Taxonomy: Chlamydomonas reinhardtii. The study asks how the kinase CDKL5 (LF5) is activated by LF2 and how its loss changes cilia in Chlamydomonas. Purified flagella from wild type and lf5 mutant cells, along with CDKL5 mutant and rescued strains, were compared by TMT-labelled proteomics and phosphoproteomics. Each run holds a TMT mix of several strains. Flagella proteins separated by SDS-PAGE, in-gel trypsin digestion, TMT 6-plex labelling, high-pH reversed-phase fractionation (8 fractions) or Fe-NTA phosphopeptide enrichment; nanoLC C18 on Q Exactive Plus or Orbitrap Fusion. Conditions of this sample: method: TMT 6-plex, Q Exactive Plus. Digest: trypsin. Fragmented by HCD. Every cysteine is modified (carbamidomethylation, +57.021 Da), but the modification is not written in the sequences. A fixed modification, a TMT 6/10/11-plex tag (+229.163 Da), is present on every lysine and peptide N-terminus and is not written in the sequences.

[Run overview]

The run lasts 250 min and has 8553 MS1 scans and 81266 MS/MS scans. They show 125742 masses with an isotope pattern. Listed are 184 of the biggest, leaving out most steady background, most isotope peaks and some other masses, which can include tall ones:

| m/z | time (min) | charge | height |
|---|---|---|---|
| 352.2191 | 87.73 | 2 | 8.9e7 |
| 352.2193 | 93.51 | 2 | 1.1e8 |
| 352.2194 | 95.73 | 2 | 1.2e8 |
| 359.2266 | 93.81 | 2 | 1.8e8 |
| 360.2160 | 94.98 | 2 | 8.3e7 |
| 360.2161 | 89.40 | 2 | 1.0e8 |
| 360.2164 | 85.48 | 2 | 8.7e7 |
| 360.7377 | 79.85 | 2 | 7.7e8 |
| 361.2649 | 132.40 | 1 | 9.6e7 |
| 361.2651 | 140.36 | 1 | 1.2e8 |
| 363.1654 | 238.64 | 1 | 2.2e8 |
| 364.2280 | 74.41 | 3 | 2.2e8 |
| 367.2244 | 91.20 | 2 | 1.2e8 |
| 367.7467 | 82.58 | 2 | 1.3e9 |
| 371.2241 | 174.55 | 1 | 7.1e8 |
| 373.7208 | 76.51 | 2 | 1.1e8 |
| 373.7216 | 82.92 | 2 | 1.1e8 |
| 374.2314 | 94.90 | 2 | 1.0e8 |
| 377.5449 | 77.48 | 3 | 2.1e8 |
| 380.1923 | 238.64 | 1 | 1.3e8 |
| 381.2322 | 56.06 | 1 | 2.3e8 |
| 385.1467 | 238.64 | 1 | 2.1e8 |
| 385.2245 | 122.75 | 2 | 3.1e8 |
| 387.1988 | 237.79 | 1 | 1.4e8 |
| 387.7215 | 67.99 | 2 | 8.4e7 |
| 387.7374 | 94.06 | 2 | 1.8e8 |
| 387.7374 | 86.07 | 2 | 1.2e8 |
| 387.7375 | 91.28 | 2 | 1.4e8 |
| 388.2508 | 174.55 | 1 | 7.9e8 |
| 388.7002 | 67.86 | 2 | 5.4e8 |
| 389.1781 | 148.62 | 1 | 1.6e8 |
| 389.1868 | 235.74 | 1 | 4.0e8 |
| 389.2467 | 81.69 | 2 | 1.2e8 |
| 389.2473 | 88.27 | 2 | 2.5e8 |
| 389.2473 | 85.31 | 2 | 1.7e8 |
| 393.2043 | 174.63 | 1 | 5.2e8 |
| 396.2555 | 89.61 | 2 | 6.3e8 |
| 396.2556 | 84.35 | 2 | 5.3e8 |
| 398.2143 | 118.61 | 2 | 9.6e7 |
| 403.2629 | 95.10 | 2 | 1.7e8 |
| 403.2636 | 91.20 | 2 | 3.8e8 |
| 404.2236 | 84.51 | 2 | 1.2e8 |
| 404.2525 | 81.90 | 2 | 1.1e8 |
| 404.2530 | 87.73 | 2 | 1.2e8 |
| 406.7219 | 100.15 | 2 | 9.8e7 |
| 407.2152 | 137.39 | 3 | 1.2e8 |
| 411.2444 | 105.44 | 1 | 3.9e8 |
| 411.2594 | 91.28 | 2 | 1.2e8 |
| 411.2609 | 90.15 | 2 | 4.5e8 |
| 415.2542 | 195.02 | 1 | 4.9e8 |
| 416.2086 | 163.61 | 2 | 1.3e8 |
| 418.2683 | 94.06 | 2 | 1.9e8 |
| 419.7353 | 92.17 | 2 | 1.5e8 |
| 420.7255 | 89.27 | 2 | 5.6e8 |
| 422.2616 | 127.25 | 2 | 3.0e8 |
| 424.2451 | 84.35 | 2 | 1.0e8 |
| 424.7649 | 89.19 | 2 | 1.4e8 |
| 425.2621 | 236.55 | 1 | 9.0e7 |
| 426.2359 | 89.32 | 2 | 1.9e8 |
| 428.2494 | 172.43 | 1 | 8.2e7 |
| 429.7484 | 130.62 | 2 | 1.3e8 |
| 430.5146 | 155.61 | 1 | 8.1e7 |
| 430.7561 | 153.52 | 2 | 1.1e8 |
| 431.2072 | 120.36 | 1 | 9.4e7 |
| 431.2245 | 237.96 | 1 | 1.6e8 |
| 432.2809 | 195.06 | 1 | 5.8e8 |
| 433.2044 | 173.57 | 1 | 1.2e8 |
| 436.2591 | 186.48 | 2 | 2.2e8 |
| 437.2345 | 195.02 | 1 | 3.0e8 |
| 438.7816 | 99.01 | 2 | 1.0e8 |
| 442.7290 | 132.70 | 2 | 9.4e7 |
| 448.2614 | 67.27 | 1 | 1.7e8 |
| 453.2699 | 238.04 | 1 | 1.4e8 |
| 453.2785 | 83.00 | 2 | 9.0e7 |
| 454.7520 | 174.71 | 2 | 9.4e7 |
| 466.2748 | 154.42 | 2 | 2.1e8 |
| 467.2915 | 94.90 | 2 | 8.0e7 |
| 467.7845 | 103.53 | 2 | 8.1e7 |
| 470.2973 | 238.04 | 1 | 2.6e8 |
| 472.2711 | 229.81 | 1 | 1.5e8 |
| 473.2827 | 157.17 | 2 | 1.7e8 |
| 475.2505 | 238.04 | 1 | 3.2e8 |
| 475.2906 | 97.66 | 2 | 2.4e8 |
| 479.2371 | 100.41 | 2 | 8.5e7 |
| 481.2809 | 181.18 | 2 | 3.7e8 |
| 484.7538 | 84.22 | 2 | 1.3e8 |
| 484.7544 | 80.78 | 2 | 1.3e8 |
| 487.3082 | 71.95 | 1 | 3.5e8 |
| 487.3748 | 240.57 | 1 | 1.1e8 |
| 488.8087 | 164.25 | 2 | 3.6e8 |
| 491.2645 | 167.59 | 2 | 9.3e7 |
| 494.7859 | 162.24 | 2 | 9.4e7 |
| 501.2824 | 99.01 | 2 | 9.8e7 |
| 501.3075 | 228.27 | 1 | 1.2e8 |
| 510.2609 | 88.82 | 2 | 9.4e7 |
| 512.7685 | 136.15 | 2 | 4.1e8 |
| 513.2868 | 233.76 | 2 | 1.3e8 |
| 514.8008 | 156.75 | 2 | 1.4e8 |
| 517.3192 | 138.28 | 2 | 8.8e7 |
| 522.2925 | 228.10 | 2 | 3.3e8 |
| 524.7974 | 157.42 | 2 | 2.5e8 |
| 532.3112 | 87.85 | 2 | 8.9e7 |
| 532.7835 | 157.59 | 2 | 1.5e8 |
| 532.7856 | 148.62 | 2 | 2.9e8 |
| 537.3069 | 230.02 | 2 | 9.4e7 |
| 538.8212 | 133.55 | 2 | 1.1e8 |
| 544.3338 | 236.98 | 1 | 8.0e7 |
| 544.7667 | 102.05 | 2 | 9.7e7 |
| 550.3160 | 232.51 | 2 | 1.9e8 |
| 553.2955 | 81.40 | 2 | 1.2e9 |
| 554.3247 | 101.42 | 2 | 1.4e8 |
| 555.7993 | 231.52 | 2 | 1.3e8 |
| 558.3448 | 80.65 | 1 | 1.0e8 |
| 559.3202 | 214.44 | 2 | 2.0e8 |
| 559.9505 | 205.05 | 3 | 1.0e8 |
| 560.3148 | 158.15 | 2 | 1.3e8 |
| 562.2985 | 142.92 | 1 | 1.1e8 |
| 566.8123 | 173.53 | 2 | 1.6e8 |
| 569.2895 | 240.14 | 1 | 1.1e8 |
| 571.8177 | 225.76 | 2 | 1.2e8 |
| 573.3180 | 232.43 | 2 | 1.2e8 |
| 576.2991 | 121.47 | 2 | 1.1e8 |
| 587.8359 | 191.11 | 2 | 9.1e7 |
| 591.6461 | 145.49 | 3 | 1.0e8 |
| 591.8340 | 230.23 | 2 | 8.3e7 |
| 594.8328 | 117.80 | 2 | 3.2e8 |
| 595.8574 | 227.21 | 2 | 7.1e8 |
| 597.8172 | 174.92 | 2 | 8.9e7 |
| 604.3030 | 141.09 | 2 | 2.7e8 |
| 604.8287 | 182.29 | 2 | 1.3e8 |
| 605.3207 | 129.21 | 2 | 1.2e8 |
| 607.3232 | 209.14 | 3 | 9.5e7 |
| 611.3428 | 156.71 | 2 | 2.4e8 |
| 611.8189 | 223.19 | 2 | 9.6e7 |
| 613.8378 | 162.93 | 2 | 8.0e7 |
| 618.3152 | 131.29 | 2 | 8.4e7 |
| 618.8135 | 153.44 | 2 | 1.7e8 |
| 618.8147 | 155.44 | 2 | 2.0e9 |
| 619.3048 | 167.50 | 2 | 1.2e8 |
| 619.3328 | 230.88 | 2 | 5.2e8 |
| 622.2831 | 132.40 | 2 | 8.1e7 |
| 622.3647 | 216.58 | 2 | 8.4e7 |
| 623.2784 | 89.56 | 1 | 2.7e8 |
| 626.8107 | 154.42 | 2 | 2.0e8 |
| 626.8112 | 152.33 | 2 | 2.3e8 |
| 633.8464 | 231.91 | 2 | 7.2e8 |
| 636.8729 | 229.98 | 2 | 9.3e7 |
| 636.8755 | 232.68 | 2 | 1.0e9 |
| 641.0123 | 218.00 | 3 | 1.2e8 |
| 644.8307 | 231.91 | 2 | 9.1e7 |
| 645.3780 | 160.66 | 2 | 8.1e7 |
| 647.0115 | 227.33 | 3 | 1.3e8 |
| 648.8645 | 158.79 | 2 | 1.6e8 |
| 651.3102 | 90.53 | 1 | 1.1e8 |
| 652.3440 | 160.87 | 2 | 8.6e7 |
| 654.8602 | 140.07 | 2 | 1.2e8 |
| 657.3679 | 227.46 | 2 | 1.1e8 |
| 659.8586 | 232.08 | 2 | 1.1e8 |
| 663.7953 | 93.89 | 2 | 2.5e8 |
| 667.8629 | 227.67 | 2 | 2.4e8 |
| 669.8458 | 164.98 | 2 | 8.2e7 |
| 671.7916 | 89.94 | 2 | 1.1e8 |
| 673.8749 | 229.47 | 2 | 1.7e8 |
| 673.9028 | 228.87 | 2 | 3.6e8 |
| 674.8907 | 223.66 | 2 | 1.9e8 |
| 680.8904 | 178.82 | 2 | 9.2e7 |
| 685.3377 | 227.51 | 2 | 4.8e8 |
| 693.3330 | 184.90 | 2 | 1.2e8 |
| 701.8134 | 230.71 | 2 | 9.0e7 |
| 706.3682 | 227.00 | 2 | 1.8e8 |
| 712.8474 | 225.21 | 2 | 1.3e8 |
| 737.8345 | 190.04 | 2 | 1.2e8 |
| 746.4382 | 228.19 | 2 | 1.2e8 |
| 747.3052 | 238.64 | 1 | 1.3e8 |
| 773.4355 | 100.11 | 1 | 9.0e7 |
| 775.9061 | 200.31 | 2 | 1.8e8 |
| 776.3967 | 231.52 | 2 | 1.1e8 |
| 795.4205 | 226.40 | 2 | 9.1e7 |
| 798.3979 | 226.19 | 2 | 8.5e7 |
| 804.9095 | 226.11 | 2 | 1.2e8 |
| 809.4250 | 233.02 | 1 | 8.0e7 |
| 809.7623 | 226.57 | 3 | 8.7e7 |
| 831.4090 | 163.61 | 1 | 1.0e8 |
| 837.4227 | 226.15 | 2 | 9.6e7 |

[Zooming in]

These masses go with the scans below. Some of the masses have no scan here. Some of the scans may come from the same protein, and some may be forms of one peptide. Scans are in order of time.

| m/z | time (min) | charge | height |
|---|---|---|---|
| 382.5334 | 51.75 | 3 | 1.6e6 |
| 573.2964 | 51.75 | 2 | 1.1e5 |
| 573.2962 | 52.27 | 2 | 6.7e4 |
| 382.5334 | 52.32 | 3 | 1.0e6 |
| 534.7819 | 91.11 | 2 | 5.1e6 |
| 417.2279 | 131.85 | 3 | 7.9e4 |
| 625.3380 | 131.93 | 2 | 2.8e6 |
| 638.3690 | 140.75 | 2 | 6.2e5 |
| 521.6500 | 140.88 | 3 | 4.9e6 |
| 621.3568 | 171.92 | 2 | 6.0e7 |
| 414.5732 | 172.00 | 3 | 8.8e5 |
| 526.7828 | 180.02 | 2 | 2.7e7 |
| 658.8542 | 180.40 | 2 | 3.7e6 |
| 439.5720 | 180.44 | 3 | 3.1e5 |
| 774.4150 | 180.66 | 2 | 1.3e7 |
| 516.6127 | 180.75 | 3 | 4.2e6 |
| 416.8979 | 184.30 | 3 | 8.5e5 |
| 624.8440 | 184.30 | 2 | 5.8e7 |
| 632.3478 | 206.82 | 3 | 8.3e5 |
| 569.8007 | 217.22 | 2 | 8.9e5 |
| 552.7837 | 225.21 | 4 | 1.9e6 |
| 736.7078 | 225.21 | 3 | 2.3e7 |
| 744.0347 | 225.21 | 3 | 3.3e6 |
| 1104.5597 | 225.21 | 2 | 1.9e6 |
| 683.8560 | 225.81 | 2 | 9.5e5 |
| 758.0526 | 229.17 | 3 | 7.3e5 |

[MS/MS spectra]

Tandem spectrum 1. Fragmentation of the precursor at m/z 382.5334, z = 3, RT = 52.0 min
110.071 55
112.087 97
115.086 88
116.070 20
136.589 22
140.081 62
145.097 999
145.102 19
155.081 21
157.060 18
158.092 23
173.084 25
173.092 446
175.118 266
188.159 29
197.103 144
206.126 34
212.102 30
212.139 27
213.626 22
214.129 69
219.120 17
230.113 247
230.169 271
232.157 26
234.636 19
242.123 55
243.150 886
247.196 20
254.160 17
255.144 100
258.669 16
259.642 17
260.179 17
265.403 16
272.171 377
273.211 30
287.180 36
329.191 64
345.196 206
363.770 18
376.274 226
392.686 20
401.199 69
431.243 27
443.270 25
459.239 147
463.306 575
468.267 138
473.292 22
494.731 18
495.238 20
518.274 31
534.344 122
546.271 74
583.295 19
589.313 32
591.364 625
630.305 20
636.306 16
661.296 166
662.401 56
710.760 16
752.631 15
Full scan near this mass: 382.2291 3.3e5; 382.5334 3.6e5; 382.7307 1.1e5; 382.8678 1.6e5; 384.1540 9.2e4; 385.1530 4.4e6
Assigned peaks:
- y1, 175.118
- y2, 272.171
- y2++, 136.589
- y4++, 243.150
- y7++, 401.199
- b1, 345.196
- b2, 459.239
- b3, 546.271
- b4, 661.296
- y1-NH3, 158.092
- y2-H2O, 254.160
- y2-NH3, 255.144
- y3-NH3++, 206.126
- y4-NH3, 468.267
- y4-NH3++, 234.636
- y5-NH3, 583.295
- y7-NH3++, 392.686
- a2, 431.243
- a3, 518.274
- imm(R-NH3), 112.087
- cleaved tag, 230.169
Potential peptides:
* DNSDGRPR | firm, 98%
Source protein: AAA+ ATPase domain-containing protein (CHLRE_17g747247v5, A0A2K3CS49)

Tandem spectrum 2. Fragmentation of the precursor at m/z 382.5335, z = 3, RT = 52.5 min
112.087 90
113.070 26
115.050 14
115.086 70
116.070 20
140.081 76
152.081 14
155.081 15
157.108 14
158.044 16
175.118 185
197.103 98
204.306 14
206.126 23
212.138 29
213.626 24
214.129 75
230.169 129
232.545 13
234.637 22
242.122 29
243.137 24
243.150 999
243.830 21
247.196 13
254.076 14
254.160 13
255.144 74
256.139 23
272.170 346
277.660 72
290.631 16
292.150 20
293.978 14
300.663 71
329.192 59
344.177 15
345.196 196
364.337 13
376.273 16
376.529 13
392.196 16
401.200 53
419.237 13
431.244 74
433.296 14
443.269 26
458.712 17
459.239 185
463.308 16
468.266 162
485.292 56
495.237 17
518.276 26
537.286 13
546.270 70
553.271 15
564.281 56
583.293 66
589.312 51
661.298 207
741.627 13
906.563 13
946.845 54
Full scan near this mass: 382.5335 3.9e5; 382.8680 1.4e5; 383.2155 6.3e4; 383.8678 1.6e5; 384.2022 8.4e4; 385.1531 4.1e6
Same precursor as scan 1. The peaks in common include that scan's b1, b2, b3, b4, y1, y2, y4++ and y7++.
Assigned peaks:
- y1, 175.118
- y2, 272.170
- y4, 485.292
- y4++, 243.150
- y5++, 300.663
- y6++, 344.177
- y7++, 401.200
- b1, 345.196
- b2, 459.239
- b3, 546.270
- b4, 661.298
- y1-H2O, 157.108
- y2-H2O, 254.160
- y2-NH3, 255.144
- y3-NH3++, 206.126
- y4-NH3, 468.266
- y4-NH3++, 234.637
- y5-NH3, 583.293
- y5-NH3++, 292.150
- y7-H2O++, 392.196
- a2, 431.244
- a3, 518.276
- precursor-H2O+++, 376.529
- int. GR, 214.129
- imm(R-NH3), 112.087
- cleaved tag, 230.169
Potential peptides:
* DNSDGRPR | firm, 99%
Source protein: AAA+ ATPase domain-containing protein (CHLRE_17g747247v5, A0A2K3CS49)

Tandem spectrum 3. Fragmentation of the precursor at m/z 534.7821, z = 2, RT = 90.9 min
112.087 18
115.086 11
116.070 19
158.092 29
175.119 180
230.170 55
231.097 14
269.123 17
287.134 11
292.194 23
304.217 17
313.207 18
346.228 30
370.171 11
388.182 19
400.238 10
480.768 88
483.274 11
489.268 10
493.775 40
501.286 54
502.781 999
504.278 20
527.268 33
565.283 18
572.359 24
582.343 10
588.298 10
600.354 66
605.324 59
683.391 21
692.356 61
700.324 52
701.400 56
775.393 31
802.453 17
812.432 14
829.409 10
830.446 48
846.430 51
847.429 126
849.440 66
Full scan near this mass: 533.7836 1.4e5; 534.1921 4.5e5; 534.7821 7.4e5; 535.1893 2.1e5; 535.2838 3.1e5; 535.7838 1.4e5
Assigned peaks:
- y1, 175.119
- y4, 504.278
- y5, 605.324
- y6, 692.356
- b3, 565.283
- y1-NH3, 158.092
- y2-NH3, 287.134
- y3-NH3, 388.182
- y5-NH3, 588.298
- b2-CH4SO, 400.238
- b3-CH4SO, 501.286
- b4-CH4SO, 600.354
- b5-CH4SO, 701.400
- b6-CH4SO, 830.446
- precursor-CH4SO++, 502.781
- imm(R-NH3), 112.087
- cleaved tag, 230.170
Potential peptides:
* M[+15.9949]STVTER | firm, 99%
Source protein: Uncharacterized protein (CHLRE_01g009500v5, A0A2K3E5B6)

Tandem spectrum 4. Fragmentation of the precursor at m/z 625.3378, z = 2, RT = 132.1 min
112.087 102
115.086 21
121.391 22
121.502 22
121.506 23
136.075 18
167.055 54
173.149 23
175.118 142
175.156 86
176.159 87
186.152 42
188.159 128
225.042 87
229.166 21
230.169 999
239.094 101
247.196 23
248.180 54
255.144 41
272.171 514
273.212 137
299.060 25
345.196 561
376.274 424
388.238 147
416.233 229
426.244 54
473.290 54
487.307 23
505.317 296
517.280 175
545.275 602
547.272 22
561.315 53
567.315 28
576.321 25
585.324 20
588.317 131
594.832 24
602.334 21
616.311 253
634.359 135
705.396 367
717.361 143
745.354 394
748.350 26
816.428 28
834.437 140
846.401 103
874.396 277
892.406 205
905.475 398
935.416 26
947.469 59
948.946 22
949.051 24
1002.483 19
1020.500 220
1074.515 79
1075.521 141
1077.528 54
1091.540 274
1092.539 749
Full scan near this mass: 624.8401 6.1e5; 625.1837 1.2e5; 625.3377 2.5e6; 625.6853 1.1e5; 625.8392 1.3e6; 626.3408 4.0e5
Assigned peaks:
- y1, 376.274
- y2, 505.317
- y3, 634.359
- y4, 705.396
- y5, 834.437
- y6, 905.475
- b1, 345.196
- b2, 416.233
- b3, 545.275
- b4, 616.311
- b5, 745.354
- b6, 874.396
- y2-H2O, 487.307
- y5-H2O, 816.428
- a2, 388.238
- a3, 517.280
- a4, 588.317
- a5, 717.361
- a6, 846.401
- cleaved tag, 230.169
Potential peptides:
* DAEAEEK | firm, 99%
Source protein: AAA+ ATPase domain-containing protein (CHLRE_17g747247v5, A0A2K3CS49)

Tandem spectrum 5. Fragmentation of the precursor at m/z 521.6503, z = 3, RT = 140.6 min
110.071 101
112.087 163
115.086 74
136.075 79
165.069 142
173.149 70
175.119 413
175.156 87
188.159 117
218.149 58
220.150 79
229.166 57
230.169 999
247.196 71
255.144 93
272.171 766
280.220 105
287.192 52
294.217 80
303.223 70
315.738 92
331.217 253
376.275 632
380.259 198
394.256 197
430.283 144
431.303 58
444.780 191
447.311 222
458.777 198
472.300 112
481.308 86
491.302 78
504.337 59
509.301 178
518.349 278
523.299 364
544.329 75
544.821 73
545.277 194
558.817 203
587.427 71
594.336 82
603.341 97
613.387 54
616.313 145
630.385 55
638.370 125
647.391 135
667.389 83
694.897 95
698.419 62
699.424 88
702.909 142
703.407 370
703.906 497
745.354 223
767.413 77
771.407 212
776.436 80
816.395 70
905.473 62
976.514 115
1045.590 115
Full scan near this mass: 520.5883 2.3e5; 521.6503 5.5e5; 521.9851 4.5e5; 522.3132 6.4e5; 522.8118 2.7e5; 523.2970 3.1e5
Assigned peaks:
- y1, 376.275
- y2, 447.311
- y3, 518.349
- y4, 647.391
- y5, 776.436
- y6, 905.473
- y7, 976.514
- b1, 587.427
- b1++, 294.217
- b3++, 394.256
- b4++, 458.777
- b5, 1045.590
- b5++, 523.299
- b6++, 558.817
- b7++, 594.336
- y2-NH3, 430.283
- cleaved tag, 230.169
Potential peptides:
* KAEEEAAK | firm, 99%
Source protein: AAA+ ATPase domain-containing protein (CHLRE_17g747247v5, A0A2K3CS49)

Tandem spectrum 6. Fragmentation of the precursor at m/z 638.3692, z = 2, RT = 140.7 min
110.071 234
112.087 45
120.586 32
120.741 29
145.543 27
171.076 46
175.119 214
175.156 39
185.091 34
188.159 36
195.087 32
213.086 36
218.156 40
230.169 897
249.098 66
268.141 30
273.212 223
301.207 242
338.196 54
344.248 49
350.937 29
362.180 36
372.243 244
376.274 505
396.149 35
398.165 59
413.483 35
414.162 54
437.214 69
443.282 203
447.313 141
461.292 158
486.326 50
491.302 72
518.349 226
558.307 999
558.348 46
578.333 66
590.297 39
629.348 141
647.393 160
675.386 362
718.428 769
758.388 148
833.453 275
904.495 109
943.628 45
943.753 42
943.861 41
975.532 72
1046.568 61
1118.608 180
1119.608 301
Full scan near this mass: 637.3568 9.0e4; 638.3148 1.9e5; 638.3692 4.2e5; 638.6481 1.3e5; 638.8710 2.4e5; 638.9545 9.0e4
Assigned peaks:
- y1, 376.274
- y2, 447.313
- y3, 518.349
- y4, 647.393
- y5, 718.428
- y6, 833.453
- y7, 904.495
- y8, 975.532
- b1, 301.207
- b2, 372.243
- b3, 443.282
- b4, 558.307
- b5, 629.348
- b6, 758.388
- a1, 273.212
- a2, 344.248
- cleaved tag, 230.169
Potential peptides:
* AAADAEAAK | firm, 99%
Source protein: AAA+ ATPase domain-containing protein (CHLRE_17g747247v5, A0A2K3CS49)

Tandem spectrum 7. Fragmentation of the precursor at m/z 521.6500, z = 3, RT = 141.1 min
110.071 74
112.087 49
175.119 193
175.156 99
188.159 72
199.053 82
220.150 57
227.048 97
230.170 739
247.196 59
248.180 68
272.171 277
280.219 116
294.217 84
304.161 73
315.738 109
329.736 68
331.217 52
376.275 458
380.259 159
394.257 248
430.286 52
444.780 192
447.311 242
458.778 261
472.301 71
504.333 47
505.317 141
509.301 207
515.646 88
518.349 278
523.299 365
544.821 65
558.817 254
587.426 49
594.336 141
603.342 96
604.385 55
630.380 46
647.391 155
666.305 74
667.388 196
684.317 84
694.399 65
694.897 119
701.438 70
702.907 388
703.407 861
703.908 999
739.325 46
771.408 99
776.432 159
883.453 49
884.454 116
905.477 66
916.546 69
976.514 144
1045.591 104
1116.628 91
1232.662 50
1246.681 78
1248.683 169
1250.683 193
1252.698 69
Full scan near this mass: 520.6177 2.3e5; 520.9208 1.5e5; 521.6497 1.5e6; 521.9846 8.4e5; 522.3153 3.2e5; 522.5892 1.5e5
The same precursor as scan 5. Recurring here: scan 5's b7++, y1, y2, y3, y4, y5, y6 and y7.
Assigned peaks:
- y1, 376.275
- y2, 447.311
- y3, 518.349
- y4, 647.391
- y5, 776.432
- y6, 905.477
- y7, 976.514
- b1, 587.426
- b1++, 294.217
- b2++, 329.736
- b3++, 394.257
- b4, 916.546
- b4++, 458.778
- b5, 1045.591
- b5++, 523.299
- b6, 1116.628
- b6++, 558.817
- b7++, 594.336
- y2-NH3, 430.286
- precursor-H2O+++, 515.646
- cleaved tag, 230.170
Potential peptides:
* KAEEEAAK | firm, 99%
Source protein: AAA+ ATPase domain-containing protein (CHLRE_17g747247v5, A0A2K3CS49)

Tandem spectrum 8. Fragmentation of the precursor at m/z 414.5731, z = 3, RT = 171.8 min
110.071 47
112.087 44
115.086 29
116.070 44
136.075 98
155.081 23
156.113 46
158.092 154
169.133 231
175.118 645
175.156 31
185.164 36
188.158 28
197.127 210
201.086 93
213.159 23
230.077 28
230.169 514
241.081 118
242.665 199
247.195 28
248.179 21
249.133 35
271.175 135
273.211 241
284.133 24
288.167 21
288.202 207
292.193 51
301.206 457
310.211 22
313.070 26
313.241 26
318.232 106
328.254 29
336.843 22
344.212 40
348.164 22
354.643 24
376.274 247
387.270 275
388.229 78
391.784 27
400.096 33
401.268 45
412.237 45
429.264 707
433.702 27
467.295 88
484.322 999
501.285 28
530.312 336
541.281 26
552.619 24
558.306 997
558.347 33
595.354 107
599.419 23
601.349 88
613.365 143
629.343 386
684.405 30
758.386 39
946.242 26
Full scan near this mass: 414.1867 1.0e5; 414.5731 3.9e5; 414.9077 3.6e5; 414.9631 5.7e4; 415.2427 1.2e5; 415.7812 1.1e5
Assigned peaks:
- y1, 175.118
- y2, 288.202
- y3, 387.270
- y4, 484.322
- y4++, 242.665
- y5, 613.365
- y6, 684.405
- b1, 301.206
- b2, 429.264
- b3, 558.306
- b4, 629.343
- b5, 758.386
- y1-NH3, 158.092
- y2-NH3, 271.175
- y4-NH3, 467.295
- y5-H2O, 595.354
- b2-NH3, 412.237
- b3-NH3, 541.281
- a1, 273.211
- a2, 401.268
- a3, 530.312
- a4, 601.349
- int. PV-CO, 169.133
- int. VL-CO, 185.164
- int. PV, 197.127
- int. EA, 201.086
- int. VL, 213.159
- int. PVL, 310.211
- imm(R-NH3), 112.087
- cleaved tag, 230.169
Potential peptides:
* AQEAEPVLR | firm, 99%
Source protein: AAA+ ATPase domain-containing protein (CHLRE_17g747247v5, A0A2K3CS49)

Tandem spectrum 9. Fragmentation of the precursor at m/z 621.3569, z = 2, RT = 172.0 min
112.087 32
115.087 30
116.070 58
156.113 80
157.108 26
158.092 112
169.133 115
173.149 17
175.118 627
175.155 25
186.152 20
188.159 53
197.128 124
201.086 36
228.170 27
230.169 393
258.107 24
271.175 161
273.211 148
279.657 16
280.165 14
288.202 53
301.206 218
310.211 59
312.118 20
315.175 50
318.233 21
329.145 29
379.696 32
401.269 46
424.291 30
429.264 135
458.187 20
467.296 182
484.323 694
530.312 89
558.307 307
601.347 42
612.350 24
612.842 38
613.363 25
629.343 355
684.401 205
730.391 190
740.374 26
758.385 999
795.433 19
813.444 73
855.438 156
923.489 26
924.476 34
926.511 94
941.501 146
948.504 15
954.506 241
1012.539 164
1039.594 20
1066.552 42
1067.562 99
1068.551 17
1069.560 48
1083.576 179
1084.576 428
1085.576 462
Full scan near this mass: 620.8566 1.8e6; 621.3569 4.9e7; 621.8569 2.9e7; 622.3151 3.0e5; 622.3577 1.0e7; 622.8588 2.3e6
The same neutral mass as scan 8, at another charge and at about the same time. Shared peaks include scan 8's b3, b4, b5, y1, y2, y4, y5 and y6.
Assigned peaks:
- y1, 175.118
- y2, 288.202
- y4, 484.323
- y5, 613.363
- y6, 684.401
- y7, 813.444
- y8, 941.501
- b1, 301.206
- b2, 429.264
- b3, 558.307
- b4, 629.343
- b5, 758.385
- b6, 855.438
- b7, 954.506
- y1-H2O, 157.108
- y1-NH3, 158.092
- y2-NH3, 271.175
- y4-NH3, 467.296
- y7-H2O, 795.433
- y8-H2O, 923.489
- y8-NH3, 924.476
- b5-H2O, 740.374
- a1, 273.211
- a2, 401.269
- a3, 530.312
- a4, 601.347
- a5, 730.391
- a7, 926.511
- precursor-H2O++, 612.350
- precursor-NH3++, 612.842
- int. PV-CO, 169.133
- int. PV, 197.128
- int. EA, 201.086
- int. QE, 258.107
- int. PVL, 310.211
- int. QEA, 329.145
- int. QEAE, 458.187
- imm(R-NH3), 112.087
- cleaved tag, 230.169
Potential peptides:
* AQEAEPVLR | firm, 99%
Source protein: AAA+ ATPase domain-containing protein (CHLRE_17g747247v5, A0A2K3CS49)

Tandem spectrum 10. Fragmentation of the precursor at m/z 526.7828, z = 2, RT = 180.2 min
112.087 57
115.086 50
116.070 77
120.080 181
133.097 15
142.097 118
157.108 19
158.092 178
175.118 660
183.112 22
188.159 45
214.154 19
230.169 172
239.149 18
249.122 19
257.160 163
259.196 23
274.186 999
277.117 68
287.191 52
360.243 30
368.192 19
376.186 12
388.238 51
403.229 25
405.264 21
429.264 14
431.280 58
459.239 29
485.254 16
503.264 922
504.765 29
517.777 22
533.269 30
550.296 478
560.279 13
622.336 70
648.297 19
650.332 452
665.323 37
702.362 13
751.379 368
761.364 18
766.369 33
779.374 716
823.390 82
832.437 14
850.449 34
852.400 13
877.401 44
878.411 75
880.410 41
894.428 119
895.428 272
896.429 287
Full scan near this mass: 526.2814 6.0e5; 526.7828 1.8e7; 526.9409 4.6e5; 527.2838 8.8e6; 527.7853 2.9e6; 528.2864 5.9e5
Assigned peaks:
- y1, 175.118
- y2, 274.186
- y3, 403.229
- y4, 550.296
- y5, 665.323
- y6, 766.369
- b1, 287.191
- b2, 388.238
- b3, 503.264
- b4, 650.332
- b5, 779.374
- y1-H2O, 157.108
- y1-NH3, 158.092
- y2-NH3, 257.160
- y4-NH3, 533.269
- y5-NH3, 648.297
- b3-H2O, 485.254
- b5-H2O, 761.364
- a1, 259.196
- a2, 360.243
- a4, 622.336
- a5, 751.379
- precursor-H2O++, 517.777
- int. FE-CO, 249.122
- int. FE, 277.117
- int. FEV, 376.186
- imm(R-NH3), 112.087
- imm(F), 120.080
- cleaved tag, 230.169
Potential peptides:
* GTDFEVR | firm, 99%
Source protein: AAA+ ATPase domain-containing protein (CHLRE_17g747247v5, A0A2K3CS49)

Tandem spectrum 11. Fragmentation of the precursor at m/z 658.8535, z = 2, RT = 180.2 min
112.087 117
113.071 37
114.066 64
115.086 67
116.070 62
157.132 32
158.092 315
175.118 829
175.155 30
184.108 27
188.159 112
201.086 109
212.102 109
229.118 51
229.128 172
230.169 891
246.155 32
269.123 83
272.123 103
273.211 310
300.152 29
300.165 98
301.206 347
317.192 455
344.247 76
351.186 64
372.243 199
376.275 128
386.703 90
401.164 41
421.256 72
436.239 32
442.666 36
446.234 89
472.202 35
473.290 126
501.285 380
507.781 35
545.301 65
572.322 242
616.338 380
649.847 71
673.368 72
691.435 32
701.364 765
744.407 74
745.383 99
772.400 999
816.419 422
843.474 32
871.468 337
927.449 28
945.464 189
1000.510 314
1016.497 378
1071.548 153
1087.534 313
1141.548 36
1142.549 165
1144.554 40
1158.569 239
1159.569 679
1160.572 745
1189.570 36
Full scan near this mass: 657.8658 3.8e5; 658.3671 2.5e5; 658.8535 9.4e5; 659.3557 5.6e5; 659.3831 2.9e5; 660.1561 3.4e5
Assigned peaks:
- y1, 175.118
- y2, 246.155
- y3, 317.192
- y4, 446.234
- y5, 545.301
- y6, 616.338
- y7, 745.383
- y8, 816.419
- y9, 945.464
- y10, 1016.497
- b1, 301.206
- b2, 372.243
- b3, 501.285
- b4, 572.322
- b5, 701.364
- b6, 772.400
- b7, 871.468
- b8, 1000.510
- b9, 1071.548
- y1-NH3, 158.092
- y2-NH3, 229.128
- y3-NH3, 300.165
- y9-H2O, 927.449
- a1, 273.211
- a2, 344.247
- a3, 473.290
- a5, 673.368
- a6, 744.407
- a7, 843.474
- precursor-H2O++, 649.847
- int. AE, 201.086
- int. VE, 229.118
- int. AEA, 272.123
- int. EAV, 300.152
- int. AEAE, 401.164
- imm(R-NH3), 112.087
- cleaved tag, 230.169
Potential peptides:
* AAEAEAVEAAR | firm, 99%
Source protein: AAA+ ATPase domain-containing protein (CHLRE_17g747247v5, A0A2K3CS49)

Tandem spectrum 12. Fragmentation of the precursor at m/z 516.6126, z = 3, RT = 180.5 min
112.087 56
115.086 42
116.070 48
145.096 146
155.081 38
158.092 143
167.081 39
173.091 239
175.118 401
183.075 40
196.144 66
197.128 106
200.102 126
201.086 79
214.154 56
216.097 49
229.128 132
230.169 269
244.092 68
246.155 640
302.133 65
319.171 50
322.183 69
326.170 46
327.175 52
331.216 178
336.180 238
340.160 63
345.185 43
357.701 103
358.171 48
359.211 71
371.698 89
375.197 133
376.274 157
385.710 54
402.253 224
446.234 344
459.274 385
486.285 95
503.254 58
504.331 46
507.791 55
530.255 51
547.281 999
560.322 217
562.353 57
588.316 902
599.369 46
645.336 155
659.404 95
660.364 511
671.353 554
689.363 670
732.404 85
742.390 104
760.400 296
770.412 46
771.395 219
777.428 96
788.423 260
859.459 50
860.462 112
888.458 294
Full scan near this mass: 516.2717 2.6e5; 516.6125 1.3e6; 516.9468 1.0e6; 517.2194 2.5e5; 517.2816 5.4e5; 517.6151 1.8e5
Assigned peaks:
- y1, 175.118
- y2, 246.155
- y3, 375.197
- y4, 446.234
- y5, 547.281
- y6, 660.364
- y7, 788.423
- y8, 859.459
- b1, 331.216
- b2, 402.253
- b3, 459.274
- b4, 588.316
- b5, 689.363
- b6, 760.400
- b7, 888.458
- y1-NH3, 158.092
- y2-NH3, 229.128
- y3-NH3, 358.171
- y5-NH3, 530.255
- y7-H2O, 770.412
- y7-NH3, 771.395
- y7-H2O++, 385.710
- b5-H2O, 671.353
- b6-H2O, 742.390
- a4, 560.322
- a6, 732.404
- a7, 860.462
- int. TA-CO, 145.096
- int. TA-H2O, 155.081
- int. TA, 173.091
- int. AE-H2O, 183.075
- int. AQ, 200.102
- int. AE, 201.086
- int. ETA, 302.133
- imm(R-NH3), 112.087
- cleaved tag, 230.169
Potential peptides:
* TAGETAQITAEAR | firm, 99%
Source protein: AAA+ ATPase domain-containing protein (CHLRE_17g747247v5, A0A2K3CS49)

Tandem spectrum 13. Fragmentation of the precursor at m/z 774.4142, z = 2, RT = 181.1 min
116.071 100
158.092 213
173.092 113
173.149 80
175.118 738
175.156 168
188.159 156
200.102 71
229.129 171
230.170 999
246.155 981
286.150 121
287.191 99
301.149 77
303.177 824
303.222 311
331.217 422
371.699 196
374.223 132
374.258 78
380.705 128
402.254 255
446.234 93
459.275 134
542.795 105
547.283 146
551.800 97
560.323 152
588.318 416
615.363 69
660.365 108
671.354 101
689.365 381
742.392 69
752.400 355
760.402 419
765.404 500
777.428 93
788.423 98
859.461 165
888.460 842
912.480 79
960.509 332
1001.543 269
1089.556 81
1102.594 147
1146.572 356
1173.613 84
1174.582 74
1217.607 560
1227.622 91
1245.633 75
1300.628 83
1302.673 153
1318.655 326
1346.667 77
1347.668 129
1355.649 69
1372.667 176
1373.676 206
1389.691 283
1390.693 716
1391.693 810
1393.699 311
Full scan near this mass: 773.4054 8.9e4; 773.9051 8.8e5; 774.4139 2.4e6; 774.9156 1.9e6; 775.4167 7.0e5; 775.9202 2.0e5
Same neutral mass as scan 12, in a different charge state. Shared peaks include that scan's b7, y1, y2, y4, y5, y6, y7 and y8.
Assigned peaks:
- y1, 175.118
- y2, 246.155
- y4, 446.234
- y5, 547.283
- y6, 660.365
- y7, 788.423
- y8, 859.461
- y9, 960.509
- y10, 1089.556
- y11, 1146.572
- y12, 1217.607
- b1, 331.217
- b2, 402.254
- b3, 459.275
- b4, 588.318
- b5, 689.365
- b6, 760.402
- b7, 888.460
- b8, 1001.543
- b9, 1102.594
- b11, 1302.673
- y1-NH3, 158.092
- y2-NH3, 229.129
- b5-H2O, 671.354
- b6-H2O, 742.392
- a1, 303.222
- a2, 374.258
- a4, 560.323
- precursor-H2O++, 765.404
- int. TA, 173.092
- int. AQ, 200.102
- int. TAQ, 301.149
- cleaved tag, 230.170
Potential peptides:
* TAGETAQITAEAR | firm, 99%
Source protein: AAA+ ATPase domain-containing protein (CHLRE_17g747247v5, A0A2K3CS49)

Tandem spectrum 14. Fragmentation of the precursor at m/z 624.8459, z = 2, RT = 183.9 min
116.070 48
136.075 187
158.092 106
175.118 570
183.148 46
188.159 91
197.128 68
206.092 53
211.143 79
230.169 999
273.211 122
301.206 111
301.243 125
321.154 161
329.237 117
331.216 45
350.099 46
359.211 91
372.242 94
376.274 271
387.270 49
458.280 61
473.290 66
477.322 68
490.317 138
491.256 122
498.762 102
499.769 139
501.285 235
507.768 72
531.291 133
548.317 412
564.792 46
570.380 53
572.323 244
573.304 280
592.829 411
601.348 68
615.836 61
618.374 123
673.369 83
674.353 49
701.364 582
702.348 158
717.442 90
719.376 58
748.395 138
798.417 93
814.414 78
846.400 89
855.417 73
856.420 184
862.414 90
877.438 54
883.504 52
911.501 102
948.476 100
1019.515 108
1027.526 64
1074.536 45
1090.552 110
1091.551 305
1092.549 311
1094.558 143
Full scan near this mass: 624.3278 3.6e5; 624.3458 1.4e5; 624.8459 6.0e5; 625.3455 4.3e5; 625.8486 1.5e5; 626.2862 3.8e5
Assigned peaks:
- y1, 175.118
- y4, 548.317
- y6, 748.395
- y7, 877.438
- y8, 948.476
- b1, 301.206
- b2, 372.242
- b3, 501.285
- b4, 572.323
- b5, 701.364
- b6, 798.417
- b7, 911.501
- y1-NH3, 158.092
- y2-NH3, 321.154
- y4-NH3, 531.291
- a1, 273.211
- a3, 473.290
- a5, 673.369
- a7, 883.504
- precursor-H2O++, 615.836
- imm(Y), 136.075
- cleaved tag, 230.169
Potential peptides:
* AAEAEPLYR | firm, 99%
Source protein: AAA+ ATPase domain-containing protein (CHLRE_17g747247v5, A0A2K3CS49)

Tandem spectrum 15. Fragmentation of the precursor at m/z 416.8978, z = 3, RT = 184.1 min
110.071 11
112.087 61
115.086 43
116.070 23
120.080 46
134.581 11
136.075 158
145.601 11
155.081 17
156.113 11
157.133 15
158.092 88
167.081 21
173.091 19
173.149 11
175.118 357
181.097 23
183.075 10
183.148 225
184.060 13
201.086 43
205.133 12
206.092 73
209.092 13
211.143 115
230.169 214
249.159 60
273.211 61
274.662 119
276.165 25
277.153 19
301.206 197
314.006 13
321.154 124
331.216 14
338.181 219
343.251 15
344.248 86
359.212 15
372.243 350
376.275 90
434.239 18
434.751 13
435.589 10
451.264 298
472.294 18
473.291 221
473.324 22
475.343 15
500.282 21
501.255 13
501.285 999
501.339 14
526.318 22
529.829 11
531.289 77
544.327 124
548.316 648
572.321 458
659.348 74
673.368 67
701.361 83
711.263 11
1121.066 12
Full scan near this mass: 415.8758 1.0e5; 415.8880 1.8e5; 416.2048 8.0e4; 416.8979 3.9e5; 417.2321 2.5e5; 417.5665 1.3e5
Same neutral mass as scan 14, in a different charge state and at about the same time. Shared peaks include that scan's b1, b2, b3, b4, b5, y1 and y4.
Assigned peaks:
- y1, 175.118
- y2, 338.181
- y3, 451.264
- y4, 548.316
- y4++, 274.662
- b1, 301.206
- b2, 372.243
- b3, 501.285
- b4, 572.321
- b5, 701.361
- y1-NH3, 158.092
- y2-NH3, 321.154
- y3-NH3, 434.239
- y4-NH3, 531.289
- y5-H2O, 659.348
- a1, 273.211
- a2, 344.248
- a3, 473.291
- a4, 544.327
- a5, 673.368
- int. AE-CO, 173.091
- int. AE-H2O, 183.075
- int. PL-CO, 183.148
- int. AE, 201.086
- int. PL, 211.143
- int. LY-CO, 249.159
- int. LY, 277.153
- imm(R-NH3), 112.087
- imm(Y), 136.075
- cleaved tag, 230.169
Potential peptides:
* AAEAEPLYR | firm, 99%
Source protein: AAA+ ATPase domain-containing protein (CHLRE_17g747247v5, A0A2K3CS49)

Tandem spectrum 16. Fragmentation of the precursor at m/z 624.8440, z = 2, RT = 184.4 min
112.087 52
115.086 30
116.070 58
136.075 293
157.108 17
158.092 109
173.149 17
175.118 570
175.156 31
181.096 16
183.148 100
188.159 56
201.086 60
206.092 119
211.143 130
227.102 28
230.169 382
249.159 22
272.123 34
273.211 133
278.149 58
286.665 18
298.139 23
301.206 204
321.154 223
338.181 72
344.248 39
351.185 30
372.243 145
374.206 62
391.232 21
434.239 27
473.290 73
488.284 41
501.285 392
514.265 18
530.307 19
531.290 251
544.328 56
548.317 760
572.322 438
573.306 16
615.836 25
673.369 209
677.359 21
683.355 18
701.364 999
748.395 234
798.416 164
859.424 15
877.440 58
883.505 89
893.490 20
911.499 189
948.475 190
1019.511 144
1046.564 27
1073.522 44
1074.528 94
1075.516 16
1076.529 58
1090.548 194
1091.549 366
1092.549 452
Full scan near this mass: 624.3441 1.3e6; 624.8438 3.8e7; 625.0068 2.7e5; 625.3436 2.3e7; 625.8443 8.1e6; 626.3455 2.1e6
Same neutral mass as scan 15, in a different charge state and at about the same time. Recurring here: that scan's b1, b2, b3, b4, b5, y1, y2 and y4.
Assigned peaks:
- y1, 175.118
- y2, 338.181
- y4, 548.317
- y5, 677.359
- y6, 748.395
- y7, 877.440
- y8, 948.475
- b1, 301.206
- b2, 372.243
- b3, 501.285
- b4, 572.322
- b5, 701.364
- b6, 798.416
- b7, 911.499
- y1-H2O, 157.108
- y1-NH3, 158.092
- y2-NH3, 321.154
- y3-NH3, 434.239
- y4-H2O, 530.307
- y4-NH3, 531.290
- y7-H2O, 859.424
- b5-H2O, 683.355
- b7-H2O, 893.490
- a1, 273.211
- a2, 344.248
- a3, 473.290
- a4, 544.328
- a5, 673.369
- a7, 883.505
- precursor-H2O++, 615.836
- int. PL-CO, 183.148
- int. AE, 201.086
- int. PL, 211.143
- int. EP, 227.102
- int. AEA, 272.123
- int. AEP, 298.139
- int. PLY, 374.206
- imm(R-NH3), 112.087
- imm(Y), 136.075
- cleaved tag, 230.169
Potential peptides:
* AAEAEPLYR | firm, 99%
Source protein: AAA+ ATPase domain-containing protein (CHLRE_17g747247v5, A0A2K3CS49)

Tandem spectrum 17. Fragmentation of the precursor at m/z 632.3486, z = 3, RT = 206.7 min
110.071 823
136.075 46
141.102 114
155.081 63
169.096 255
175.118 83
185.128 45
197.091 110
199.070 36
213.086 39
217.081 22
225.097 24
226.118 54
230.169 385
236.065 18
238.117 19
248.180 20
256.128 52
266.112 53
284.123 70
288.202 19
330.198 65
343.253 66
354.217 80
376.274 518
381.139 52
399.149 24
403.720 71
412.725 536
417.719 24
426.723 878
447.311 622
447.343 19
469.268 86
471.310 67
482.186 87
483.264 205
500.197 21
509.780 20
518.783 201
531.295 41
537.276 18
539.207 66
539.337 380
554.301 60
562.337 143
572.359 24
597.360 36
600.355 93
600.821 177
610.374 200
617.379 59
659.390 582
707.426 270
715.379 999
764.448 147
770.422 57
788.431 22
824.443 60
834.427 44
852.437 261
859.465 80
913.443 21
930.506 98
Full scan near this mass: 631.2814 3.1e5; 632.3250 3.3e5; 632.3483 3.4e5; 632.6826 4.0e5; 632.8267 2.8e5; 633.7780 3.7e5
Assigned peaks:
- y1, 376.274
- y2, 447.311
- y3, 562.337
- y4, 659.390
- y4++, 330.198
- y5, 788.431
- y6, 859.465
- y7, 930.506
- b1, 343.253
- b2, 471.310
- b3, 600.355
- b4, 715.379
- b5, 852.437
- b5++, 426.723
- b6++, 483.264
- b7++, 518.783
- b8++, 554.301
- y5-H2O, 770.422
- b5-H2O, 834.427
- b5-H2O++, 417.719
- b7-H2O++, 509.780
- a3, 572.359
- a5, 824.443
- int. LA, 185.128
- int. PD, 213.086
- int. PDA, 284.123
- imm(H), 110.071
- cleaved tag, 230.169
Potential peptides:
* LQEDHLAAEPDAK | firm, 99%
Source protein: Geranylgeranyl transferase type-2 subunit alpha (CHLRE_07g339350v5, A0A2K3DKE7)

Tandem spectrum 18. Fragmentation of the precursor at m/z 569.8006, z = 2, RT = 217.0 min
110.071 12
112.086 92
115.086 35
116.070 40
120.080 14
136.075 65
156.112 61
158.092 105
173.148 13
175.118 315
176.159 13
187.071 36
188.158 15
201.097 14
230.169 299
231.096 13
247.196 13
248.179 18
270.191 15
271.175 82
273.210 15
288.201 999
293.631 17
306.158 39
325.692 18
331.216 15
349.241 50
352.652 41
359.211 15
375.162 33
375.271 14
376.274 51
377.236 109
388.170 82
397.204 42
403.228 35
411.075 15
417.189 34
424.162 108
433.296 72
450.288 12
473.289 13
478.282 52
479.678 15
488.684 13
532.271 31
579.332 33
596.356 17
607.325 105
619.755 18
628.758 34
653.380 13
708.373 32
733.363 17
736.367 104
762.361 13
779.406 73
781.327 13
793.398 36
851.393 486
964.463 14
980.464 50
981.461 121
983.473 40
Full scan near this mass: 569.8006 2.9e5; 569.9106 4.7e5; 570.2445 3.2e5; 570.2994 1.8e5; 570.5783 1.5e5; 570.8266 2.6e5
Assigned peaks:
- y1, 175.118
- y2, 288.201
- y3, 403.228
- y4, 532.271
- y6, 762.361
- b1, 377.236
- b2, 478.282
- b3, 607.325
- b4, 736.367
- b5, 851.393
- y1-NH3, 158.092
- y2-H2O, 270.191
- y2-NH3, 271.175
- a1, 349.241
- a2, 450.288
- a3, 579.332
- a4, 708.373
- int. TE, 231.096
- imm(R-NH3), 112.086
- imm(F), 120.080
- cleaved tag, 230.169
Potential peptides:
* FTEEDLR | firm, 99%
Source protein: Protein kinase domain-containing protein (CHLRE_10g455000v5, A0A2K3DBF5)

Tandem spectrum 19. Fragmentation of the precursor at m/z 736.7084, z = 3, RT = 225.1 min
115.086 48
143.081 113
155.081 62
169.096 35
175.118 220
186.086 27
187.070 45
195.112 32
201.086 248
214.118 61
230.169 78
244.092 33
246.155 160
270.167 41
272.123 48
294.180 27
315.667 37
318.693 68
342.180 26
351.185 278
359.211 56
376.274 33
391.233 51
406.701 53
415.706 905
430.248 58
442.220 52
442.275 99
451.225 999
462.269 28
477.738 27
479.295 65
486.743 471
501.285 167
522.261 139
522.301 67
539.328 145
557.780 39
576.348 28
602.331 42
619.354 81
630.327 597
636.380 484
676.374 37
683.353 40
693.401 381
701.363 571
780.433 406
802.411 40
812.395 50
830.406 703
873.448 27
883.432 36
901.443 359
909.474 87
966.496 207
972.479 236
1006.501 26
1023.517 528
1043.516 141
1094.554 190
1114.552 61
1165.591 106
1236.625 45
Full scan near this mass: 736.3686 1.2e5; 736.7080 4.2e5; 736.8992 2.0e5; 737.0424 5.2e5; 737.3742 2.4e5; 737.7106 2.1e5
Assigned peaks:
- y1, 175.118
- y2, 246.155
- y4, 442.275
- y5, 539.328
- y5++, 270.167
- y6, 636.380
- y6++, 318.693
- y7, 693.401
- y8, 780.433
- y9, 909.474
- y10, 966.496
- y11, 1023.517
- y12, 1094.554
- y13, 1165.591
- y14, 1236.625
- b1, 359.211
- b2, 430.248
- b3, 501.285
- b4, 630.327
- b5, 701.363
- b6, 830.406
- b7, 901.443
- b8, 972.479
- b9, 1043.516
- b10, 1114.552
- y5-NH3, 522.301
- y6-NH3, 619.354
- y7-NH3, 676.374
- b5-H2O, 683.353
- b6-H2O, 812.395
- b7-H2O, 883.432
- a4, 602.331
- a6, 802.411
- a7, 873.448
- int. AA-CO, 115.086
- int. AA, 143.081
- int. GP, 155.081
- int. AGG, 186.086
- int. GE, 187.070
- int. PP, 195.112
- int. AE, 201.086
- int. AAA, 214.118
- int. GGE, 244.092
- int. AAE, 272.123
- int. PPV, 294.180
- int. PPPV, 391.233
- int. PPPVA, 462.269
- cleaved tag, 230.169
Potential peptides:
* EAAEAEAAAAAGGESGPPPVAR | firm, 99%
Source protein: AAA+ ATPase domain-containing protein (CHLRE_17g747247v5, A0A2K3CS49)

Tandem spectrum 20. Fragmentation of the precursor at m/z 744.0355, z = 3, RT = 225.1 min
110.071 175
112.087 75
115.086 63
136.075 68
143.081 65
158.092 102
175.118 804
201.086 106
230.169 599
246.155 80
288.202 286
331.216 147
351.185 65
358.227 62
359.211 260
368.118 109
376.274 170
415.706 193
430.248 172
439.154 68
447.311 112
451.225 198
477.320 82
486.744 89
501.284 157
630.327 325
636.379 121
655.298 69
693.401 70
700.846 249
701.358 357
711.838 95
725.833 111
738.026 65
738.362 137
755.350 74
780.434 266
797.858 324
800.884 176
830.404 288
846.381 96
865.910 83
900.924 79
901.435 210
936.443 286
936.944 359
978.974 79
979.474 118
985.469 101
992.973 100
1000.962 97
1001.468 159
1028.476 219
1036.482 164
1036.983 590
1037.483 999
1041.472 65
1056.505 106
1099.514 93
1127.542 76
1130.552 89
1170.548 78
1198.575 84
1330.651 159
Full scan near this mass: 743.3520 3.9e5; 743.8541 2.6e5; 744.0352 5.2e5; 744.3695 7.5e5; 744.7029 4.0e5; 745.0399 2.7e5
Relative to scan 19, the neutral mass is about 21.98 Da heavier. Shared peaks include that scan's b5, b6, b7, y1, y2, y6, y7 and y8.
Assigned peaks:
- y1, 175.118
- y2, 246.155
- y6, 636.379
- y7, 693.401
- y8, 780.434
- y16++, 700.846
- y18++, 800.884
- y20++, 900.924
- y21++, 936.443
- b1, 359.211
- b2, 430.248
- b3, 501.284
- b4, 630.327
- b5, 701.358
- b6, 830.404
- b7, 901.435
- y1-NH3, 158.092
- y11-NH3, 1028.476
- y12-NH3, 1099.514
- y13-NH3, 1170.548
- a1, 331.216
- precursor-H2O+++, 738.026
- precursor-NH3+++, 738.362
- int. AA-CO, 115.086
- int. AA, 143.081
- int. AE, 201.086
- imm(R-NH3), 112.087
- cleaved tag, 230.169
- y21++ 13C, 936.944
Potential peptides:
* EAAEAEAAAAAGGESGPPPVAR, carrying a sodium ion in place of a proton (+21.982 Da) at an undetermined site | good, 90%
Source protein: AAA+ ATPase domain-containing protein (CHLRE_17g747247v5, A0A2K3CS49)

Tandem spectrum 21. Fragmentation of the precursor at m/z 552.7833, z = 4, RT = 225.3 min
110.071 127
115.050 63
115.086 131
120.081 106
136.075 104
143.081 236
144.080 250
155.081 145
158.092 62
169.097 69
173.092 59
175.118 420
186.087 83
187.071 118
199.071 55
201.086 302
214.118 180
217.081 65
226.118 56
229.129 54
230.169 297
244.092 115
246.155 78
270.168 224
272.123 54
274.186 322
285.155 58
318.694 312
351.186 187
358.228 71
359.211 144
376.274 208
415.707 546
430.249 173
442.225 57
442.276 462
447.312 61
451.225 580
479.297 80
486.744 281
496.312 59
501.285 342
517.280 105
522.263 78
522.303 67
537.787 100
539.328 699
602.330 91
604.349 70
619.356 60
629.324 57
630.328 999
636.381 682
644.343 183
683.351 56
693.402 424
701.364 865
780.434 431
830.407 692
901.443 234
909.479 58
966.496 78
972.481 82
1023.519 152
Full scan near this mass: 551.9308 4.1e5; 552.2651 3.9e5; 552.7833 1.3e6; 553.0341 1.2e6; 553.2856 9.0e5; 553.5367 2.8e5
The same neutral mass as scan 19, at another charge and at about the same time. The peaks in common include scan 19's y5++, y6, y6++, y7, y8, y9, y10 and y11.
Assigned peaks:
- y1, 175.118
- y2, 246.155
- y4, 442.276
- y5, 539.328
- y5++, 270.168
- y6, 636.381
- y6++, 318.694
- y7, 693.402
- y8, 780.434
- y9, 909.479
- y10, 966.496
- y11, 1023.519
- b1, 359.211
- b2, 430.249
- b3, 501.285
- b4, 630.328
- b5, 701.364
- b6, 830.407
- b7, 901.443
- b8, 972.481
- y1-NH3, 158.092
- y2-NH3, 229.129
- y5-NH3, 522.303
- y6-NH3, 619.356
- b5-H2O, 683.351
- a4, 602.330
- int. GG, 115.050
- int. AA-CO, 115.086
- int. AA, 143.081
- int. GP, 155.081
- int. AE-CO, 173.092
- int. AGG, 186.087
- int. GE, 187.071
- int. ES-H2O, 199.071
- int. AE, 201.086
- int. AAA, 214.118
- int. ES, 217.081
- int. GGE, 244.092
- int. AAE, 272.123
- int. AAAA, 285.155
- cleaved tag, 230.169
Potential peptides:
* EAAEAEAAAAAGGESGPPPVAR | firm, 99%
Source protein: AAA+ ATPase domain-containing protein (CHLRE_17g747247v5, A0A2K3CS49)

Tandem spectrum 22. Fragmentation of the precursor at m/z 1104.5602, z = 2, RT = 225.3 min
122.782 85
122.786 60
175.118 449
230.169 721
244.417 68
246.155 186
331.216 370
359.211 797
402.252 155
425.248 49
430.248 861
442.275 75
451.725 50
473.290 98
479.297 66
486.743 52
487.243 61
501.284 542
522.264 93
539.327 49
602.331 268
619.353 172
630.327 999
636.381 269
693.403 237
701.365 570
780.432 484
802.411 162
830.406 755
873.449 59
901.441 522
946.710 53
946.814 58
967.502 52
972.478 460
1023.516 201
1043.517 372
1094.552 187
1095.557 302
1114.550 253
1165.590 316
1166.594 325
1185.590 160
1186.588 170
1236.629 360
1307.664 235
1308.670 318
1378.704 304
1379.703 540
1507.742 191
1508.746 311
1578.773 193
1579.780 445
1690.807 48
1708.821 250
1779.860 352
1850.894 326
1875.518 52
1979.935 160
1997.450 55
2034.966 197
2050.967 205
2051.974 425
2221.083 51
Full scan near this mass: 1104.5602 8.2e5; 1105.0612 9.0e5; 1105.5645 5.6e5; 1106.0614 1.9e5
Same neutral mass as scan 21, at another charge and at about the same time. The peaks in common include scan 21's y1, y2, y4, y5, y6, y7, y8 and y11.
Assigned peaks:
- y1, 175.118
- y2, 246.155
- y4, 442.275
- y5, 539.327
- y6, 636.381
- y7, 693.403
- y8, 780.432
- y11, 1023.516
- y12, 1094.552
- y13, 1165.590
- y14, 1236.629
- y15, 1307.664
- y16, 1378.704
- y17, 1507.742
- y18, 1578.773
- b1, 359.211
- b2, 430.248
- b3, 501.284
- b4, 630.327
- b5, 701.365
- b6, 830.406
- b7, 901.441
- b8, 972.478
- b9, 1043.517
- b10, 1114.550
- b11, 1185.590
- y4-NH3, 425.248
- y6-NH3, 619.353
- y19-NH3, 1690.807
- a1, 331.216
- a2, 402.252
- a3, 473.290
- a4, 602.331
- a6, 802.411
- a7, 873.449
- precursor-H2O++, 1095.557
- cleaved tag, 230.169
- y13 13C, 1166.594
- b11 13C, 1186.588
- y15 13C, 1308.670
- y17 13C, 1508.746
Potential peptides:
* EAAEAEAAAAAGGESGPPPVAR | firm, 99%
Source protein: AAA+ ATPase domain-containing protein (CHLRE_17g747247v5, A0A2K3CS49)

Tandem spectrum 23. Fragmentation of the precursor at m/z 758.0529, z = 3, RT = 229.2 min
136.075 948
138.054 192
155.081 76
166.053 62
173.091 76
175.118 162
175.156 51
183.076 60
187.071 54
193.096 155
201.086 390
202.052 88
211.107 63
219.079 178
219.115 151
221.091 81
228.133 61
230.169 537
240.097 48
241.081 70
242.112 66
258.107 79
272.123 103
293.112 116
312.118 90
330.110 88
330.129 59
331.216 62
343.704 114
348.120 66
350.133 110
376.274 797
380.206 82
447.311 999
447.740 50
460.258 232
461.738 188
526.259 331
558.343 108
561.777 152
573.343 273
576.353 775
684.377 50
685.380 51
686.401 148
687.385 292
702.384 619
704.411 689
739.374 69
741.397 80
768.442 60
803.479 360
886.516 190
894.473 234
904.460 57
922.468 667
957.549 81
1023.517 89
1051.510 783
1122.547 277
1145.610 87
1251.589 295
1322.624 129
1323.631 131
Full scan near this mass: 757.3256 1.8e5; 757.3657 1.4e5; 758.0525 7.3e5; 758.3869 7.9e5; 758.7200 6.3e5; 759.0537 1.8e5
Assigned peaks:
- y1, 376.274
- y2, 447.311
- y3, 576.353
- y4, 704.411
- y5, 803.479
- b1, 331.216
- b2, 460.258
- b3, 573.343
- b4, 702.384
- b6, 922.468
- b7, 1051.510
- b8, 1122.547
- b9, 1251.589
- b10, 1322.624
- y3-H2O, 558.343
- y4-H2O, 686.401
- y4-NH3, 687.385
- y4-H2O++, 343.704
- y6-CH4SO, 886.516
- y7-CH4SO, 957.549
- b4-H2O, 684.377
- b5-H2O, 741.397
- b6-H2O, 904.460
- a6, 894.473
- a7, 1023.517
- int. EA-CO, 173.091
- int. EA-H2O, 183.076
- int. EG, 187.071
- int. GY-CO, 193.096
- int. EA, 201.086
- int. AM[+15.9949], 219.079
- int. GY, 221.091
- int. VQ, 228.133
- int. QE-H2O, 240.097
- int. QE, 258.107
- int. AEA, 272.123
- int. YE, 293.112
- int. EAE-H2O, 312.118
- int. EAM[+15.9949]-H2O, 330.110
- int. EAE, 330.129
- int. EAM[+15.9949], 348.120
- int. EGY, 350.133
- imm(Y), 136.075
- cleaved tag, 230.169
- b10 13C, 1323.631
Potential peptides:
* TELEGYEAEAM[+15.9949]VQEAK | firm, 99%
Source protein: Cilia- and flagella-associated protein 73 (FAP73, M1V4Y8)

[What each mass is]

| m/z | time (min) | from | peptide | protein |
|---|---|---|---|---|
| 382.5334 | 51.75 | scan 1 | DNSDGRPR | AAA+ ATPase domain-containing protein (A0A2K3CS49) |
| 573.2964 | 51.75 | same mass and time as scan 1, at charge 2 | DNSDGRPR | AAA+ ATPase domain-containing protein (A0A2K3CS49) |
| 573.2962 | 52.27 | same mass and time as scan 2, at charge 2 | DNSDGRPR | AAA+ ATPase domain-containing protein (A0A2K3CS49) |
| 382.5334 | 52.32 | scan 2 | DNSDGRPR | AAA+ ATPase domain-containing protein (A0A2K3CS49) |
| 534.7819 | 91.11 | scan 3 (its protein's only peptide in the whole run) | M[+15.9949]STVTER | Uncharacterized protein (A0A2K3E5B6) (rests on one peptide) |
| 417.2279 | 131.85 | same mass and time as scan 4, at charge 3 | DAEAEEK | AAA+ ATPase domain-containing protein (A0A2K3CS49) |
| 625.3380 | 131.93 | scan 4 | DAEAEEK | AAA+ ATPase domain-containing protein (A0A2K3CS49) |
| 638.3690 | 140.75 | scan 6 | AAADAEAAK | AAA+ ATPase domain-containing protein (A0A2K3CS49) |
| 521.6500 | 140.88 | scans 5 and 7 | KAEEEAAK | AAA+ ATPase domain-containing protein (A0A2K3CS49) |
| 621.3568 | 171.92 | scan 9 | AQEAEPVLR | AAA+ ATPase domain-containing protein (A0A2K3CS49) |
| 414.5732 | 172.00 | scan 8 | AQEAEPVLR | AAA+ ATPase domain-containing protein (A0A2K3CS49) |
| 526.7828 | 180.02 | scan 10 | GTDFEVR | AAA+ ATPase domain-containing protein (A0A2K3CS49) |
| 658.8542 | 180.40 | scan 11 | AAEAEAVEAAR | AAA+ ATPase domain-containing protein (A0A2K3CS49) |
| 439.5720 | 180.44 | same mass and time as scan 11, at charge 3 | AAEAEAVEAAR | AAA+ ATPase domain-containing protein (A0A2K3CS49) |
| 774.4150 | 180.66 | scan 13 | TAGETAQITAEAR | AAA+ ATPase domain-containing protein (A0A2K3CS49) |
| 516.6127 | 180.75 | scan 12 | TAGETAQITAEAR | AAA+ ATPase domain-containing protein (A0A2K3CS49) |
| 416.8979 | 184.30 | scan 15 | AAEAEPLYR | AAA+ ATPase domain-containing protein (A0A2K3CS49) |
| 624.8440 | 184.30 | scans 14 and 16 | AAEAEPLYR | AAA+ ATPase domain-containing protein (A0A2K3CS49) |
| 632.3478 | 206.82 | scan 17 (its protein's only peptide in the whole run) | LQEDHLAAEPDAK | Geranylgeranyl transferase type-2 subunit alpha (A0A2K3DKE7) (rests on one peptide) |
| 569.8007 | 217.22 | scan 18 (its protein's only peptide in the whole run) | FTEEDLR | Protein kinase domain-containing protein (A0A2K3DBF5) (rests on one peptide) |
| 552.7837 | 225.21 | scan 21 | EAAEAEAAAAAGGESGPPPVAR | AAA+ ATPase domain-containing protein (A0A2K3CS49) |
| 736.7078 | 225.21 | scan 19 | EAAEAEAAAAAGGESGPPPVAR | AAA+ ATPase domain-containing protein (A0A2K3CS49) |
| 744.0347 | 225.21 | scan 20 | EAAEAEAAAAAGGESGPPPVAR plus a sodium ion in place of a proton (+21.982 Da), site not determined | AAA+ ATPase domain-containing protein (A0A2K3CS49) |
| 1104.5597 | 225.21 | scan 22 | EAAEAEAAAAAGGESGPPPVAR | AAA+ ATPase domain-containing protein (A0A2K3CS49) |
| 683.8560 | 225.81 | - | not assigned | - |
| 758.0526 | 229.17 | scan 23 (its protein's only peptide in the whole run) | TELEGYEAEAM[+15.9949]VQEAK | FAP73 (rests on one peptide) |

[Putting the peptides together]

- Scans 1, 2, 4, 5, 6, 7, 8, 9, 10, 11, 12, 13, 14, 15, 16, 19, 20, 21 and 22: 10 peptides of AAA+ ATPase domain-containing protein (CHLRE_17g747247v5, A0A2K3CS49). These scans cover residues 106-113, 126-145, 151-172, 182-188, 665-672, 1179-1187, 1473-1485, 1526-1532 and 1557-1565 of its 1846 residues.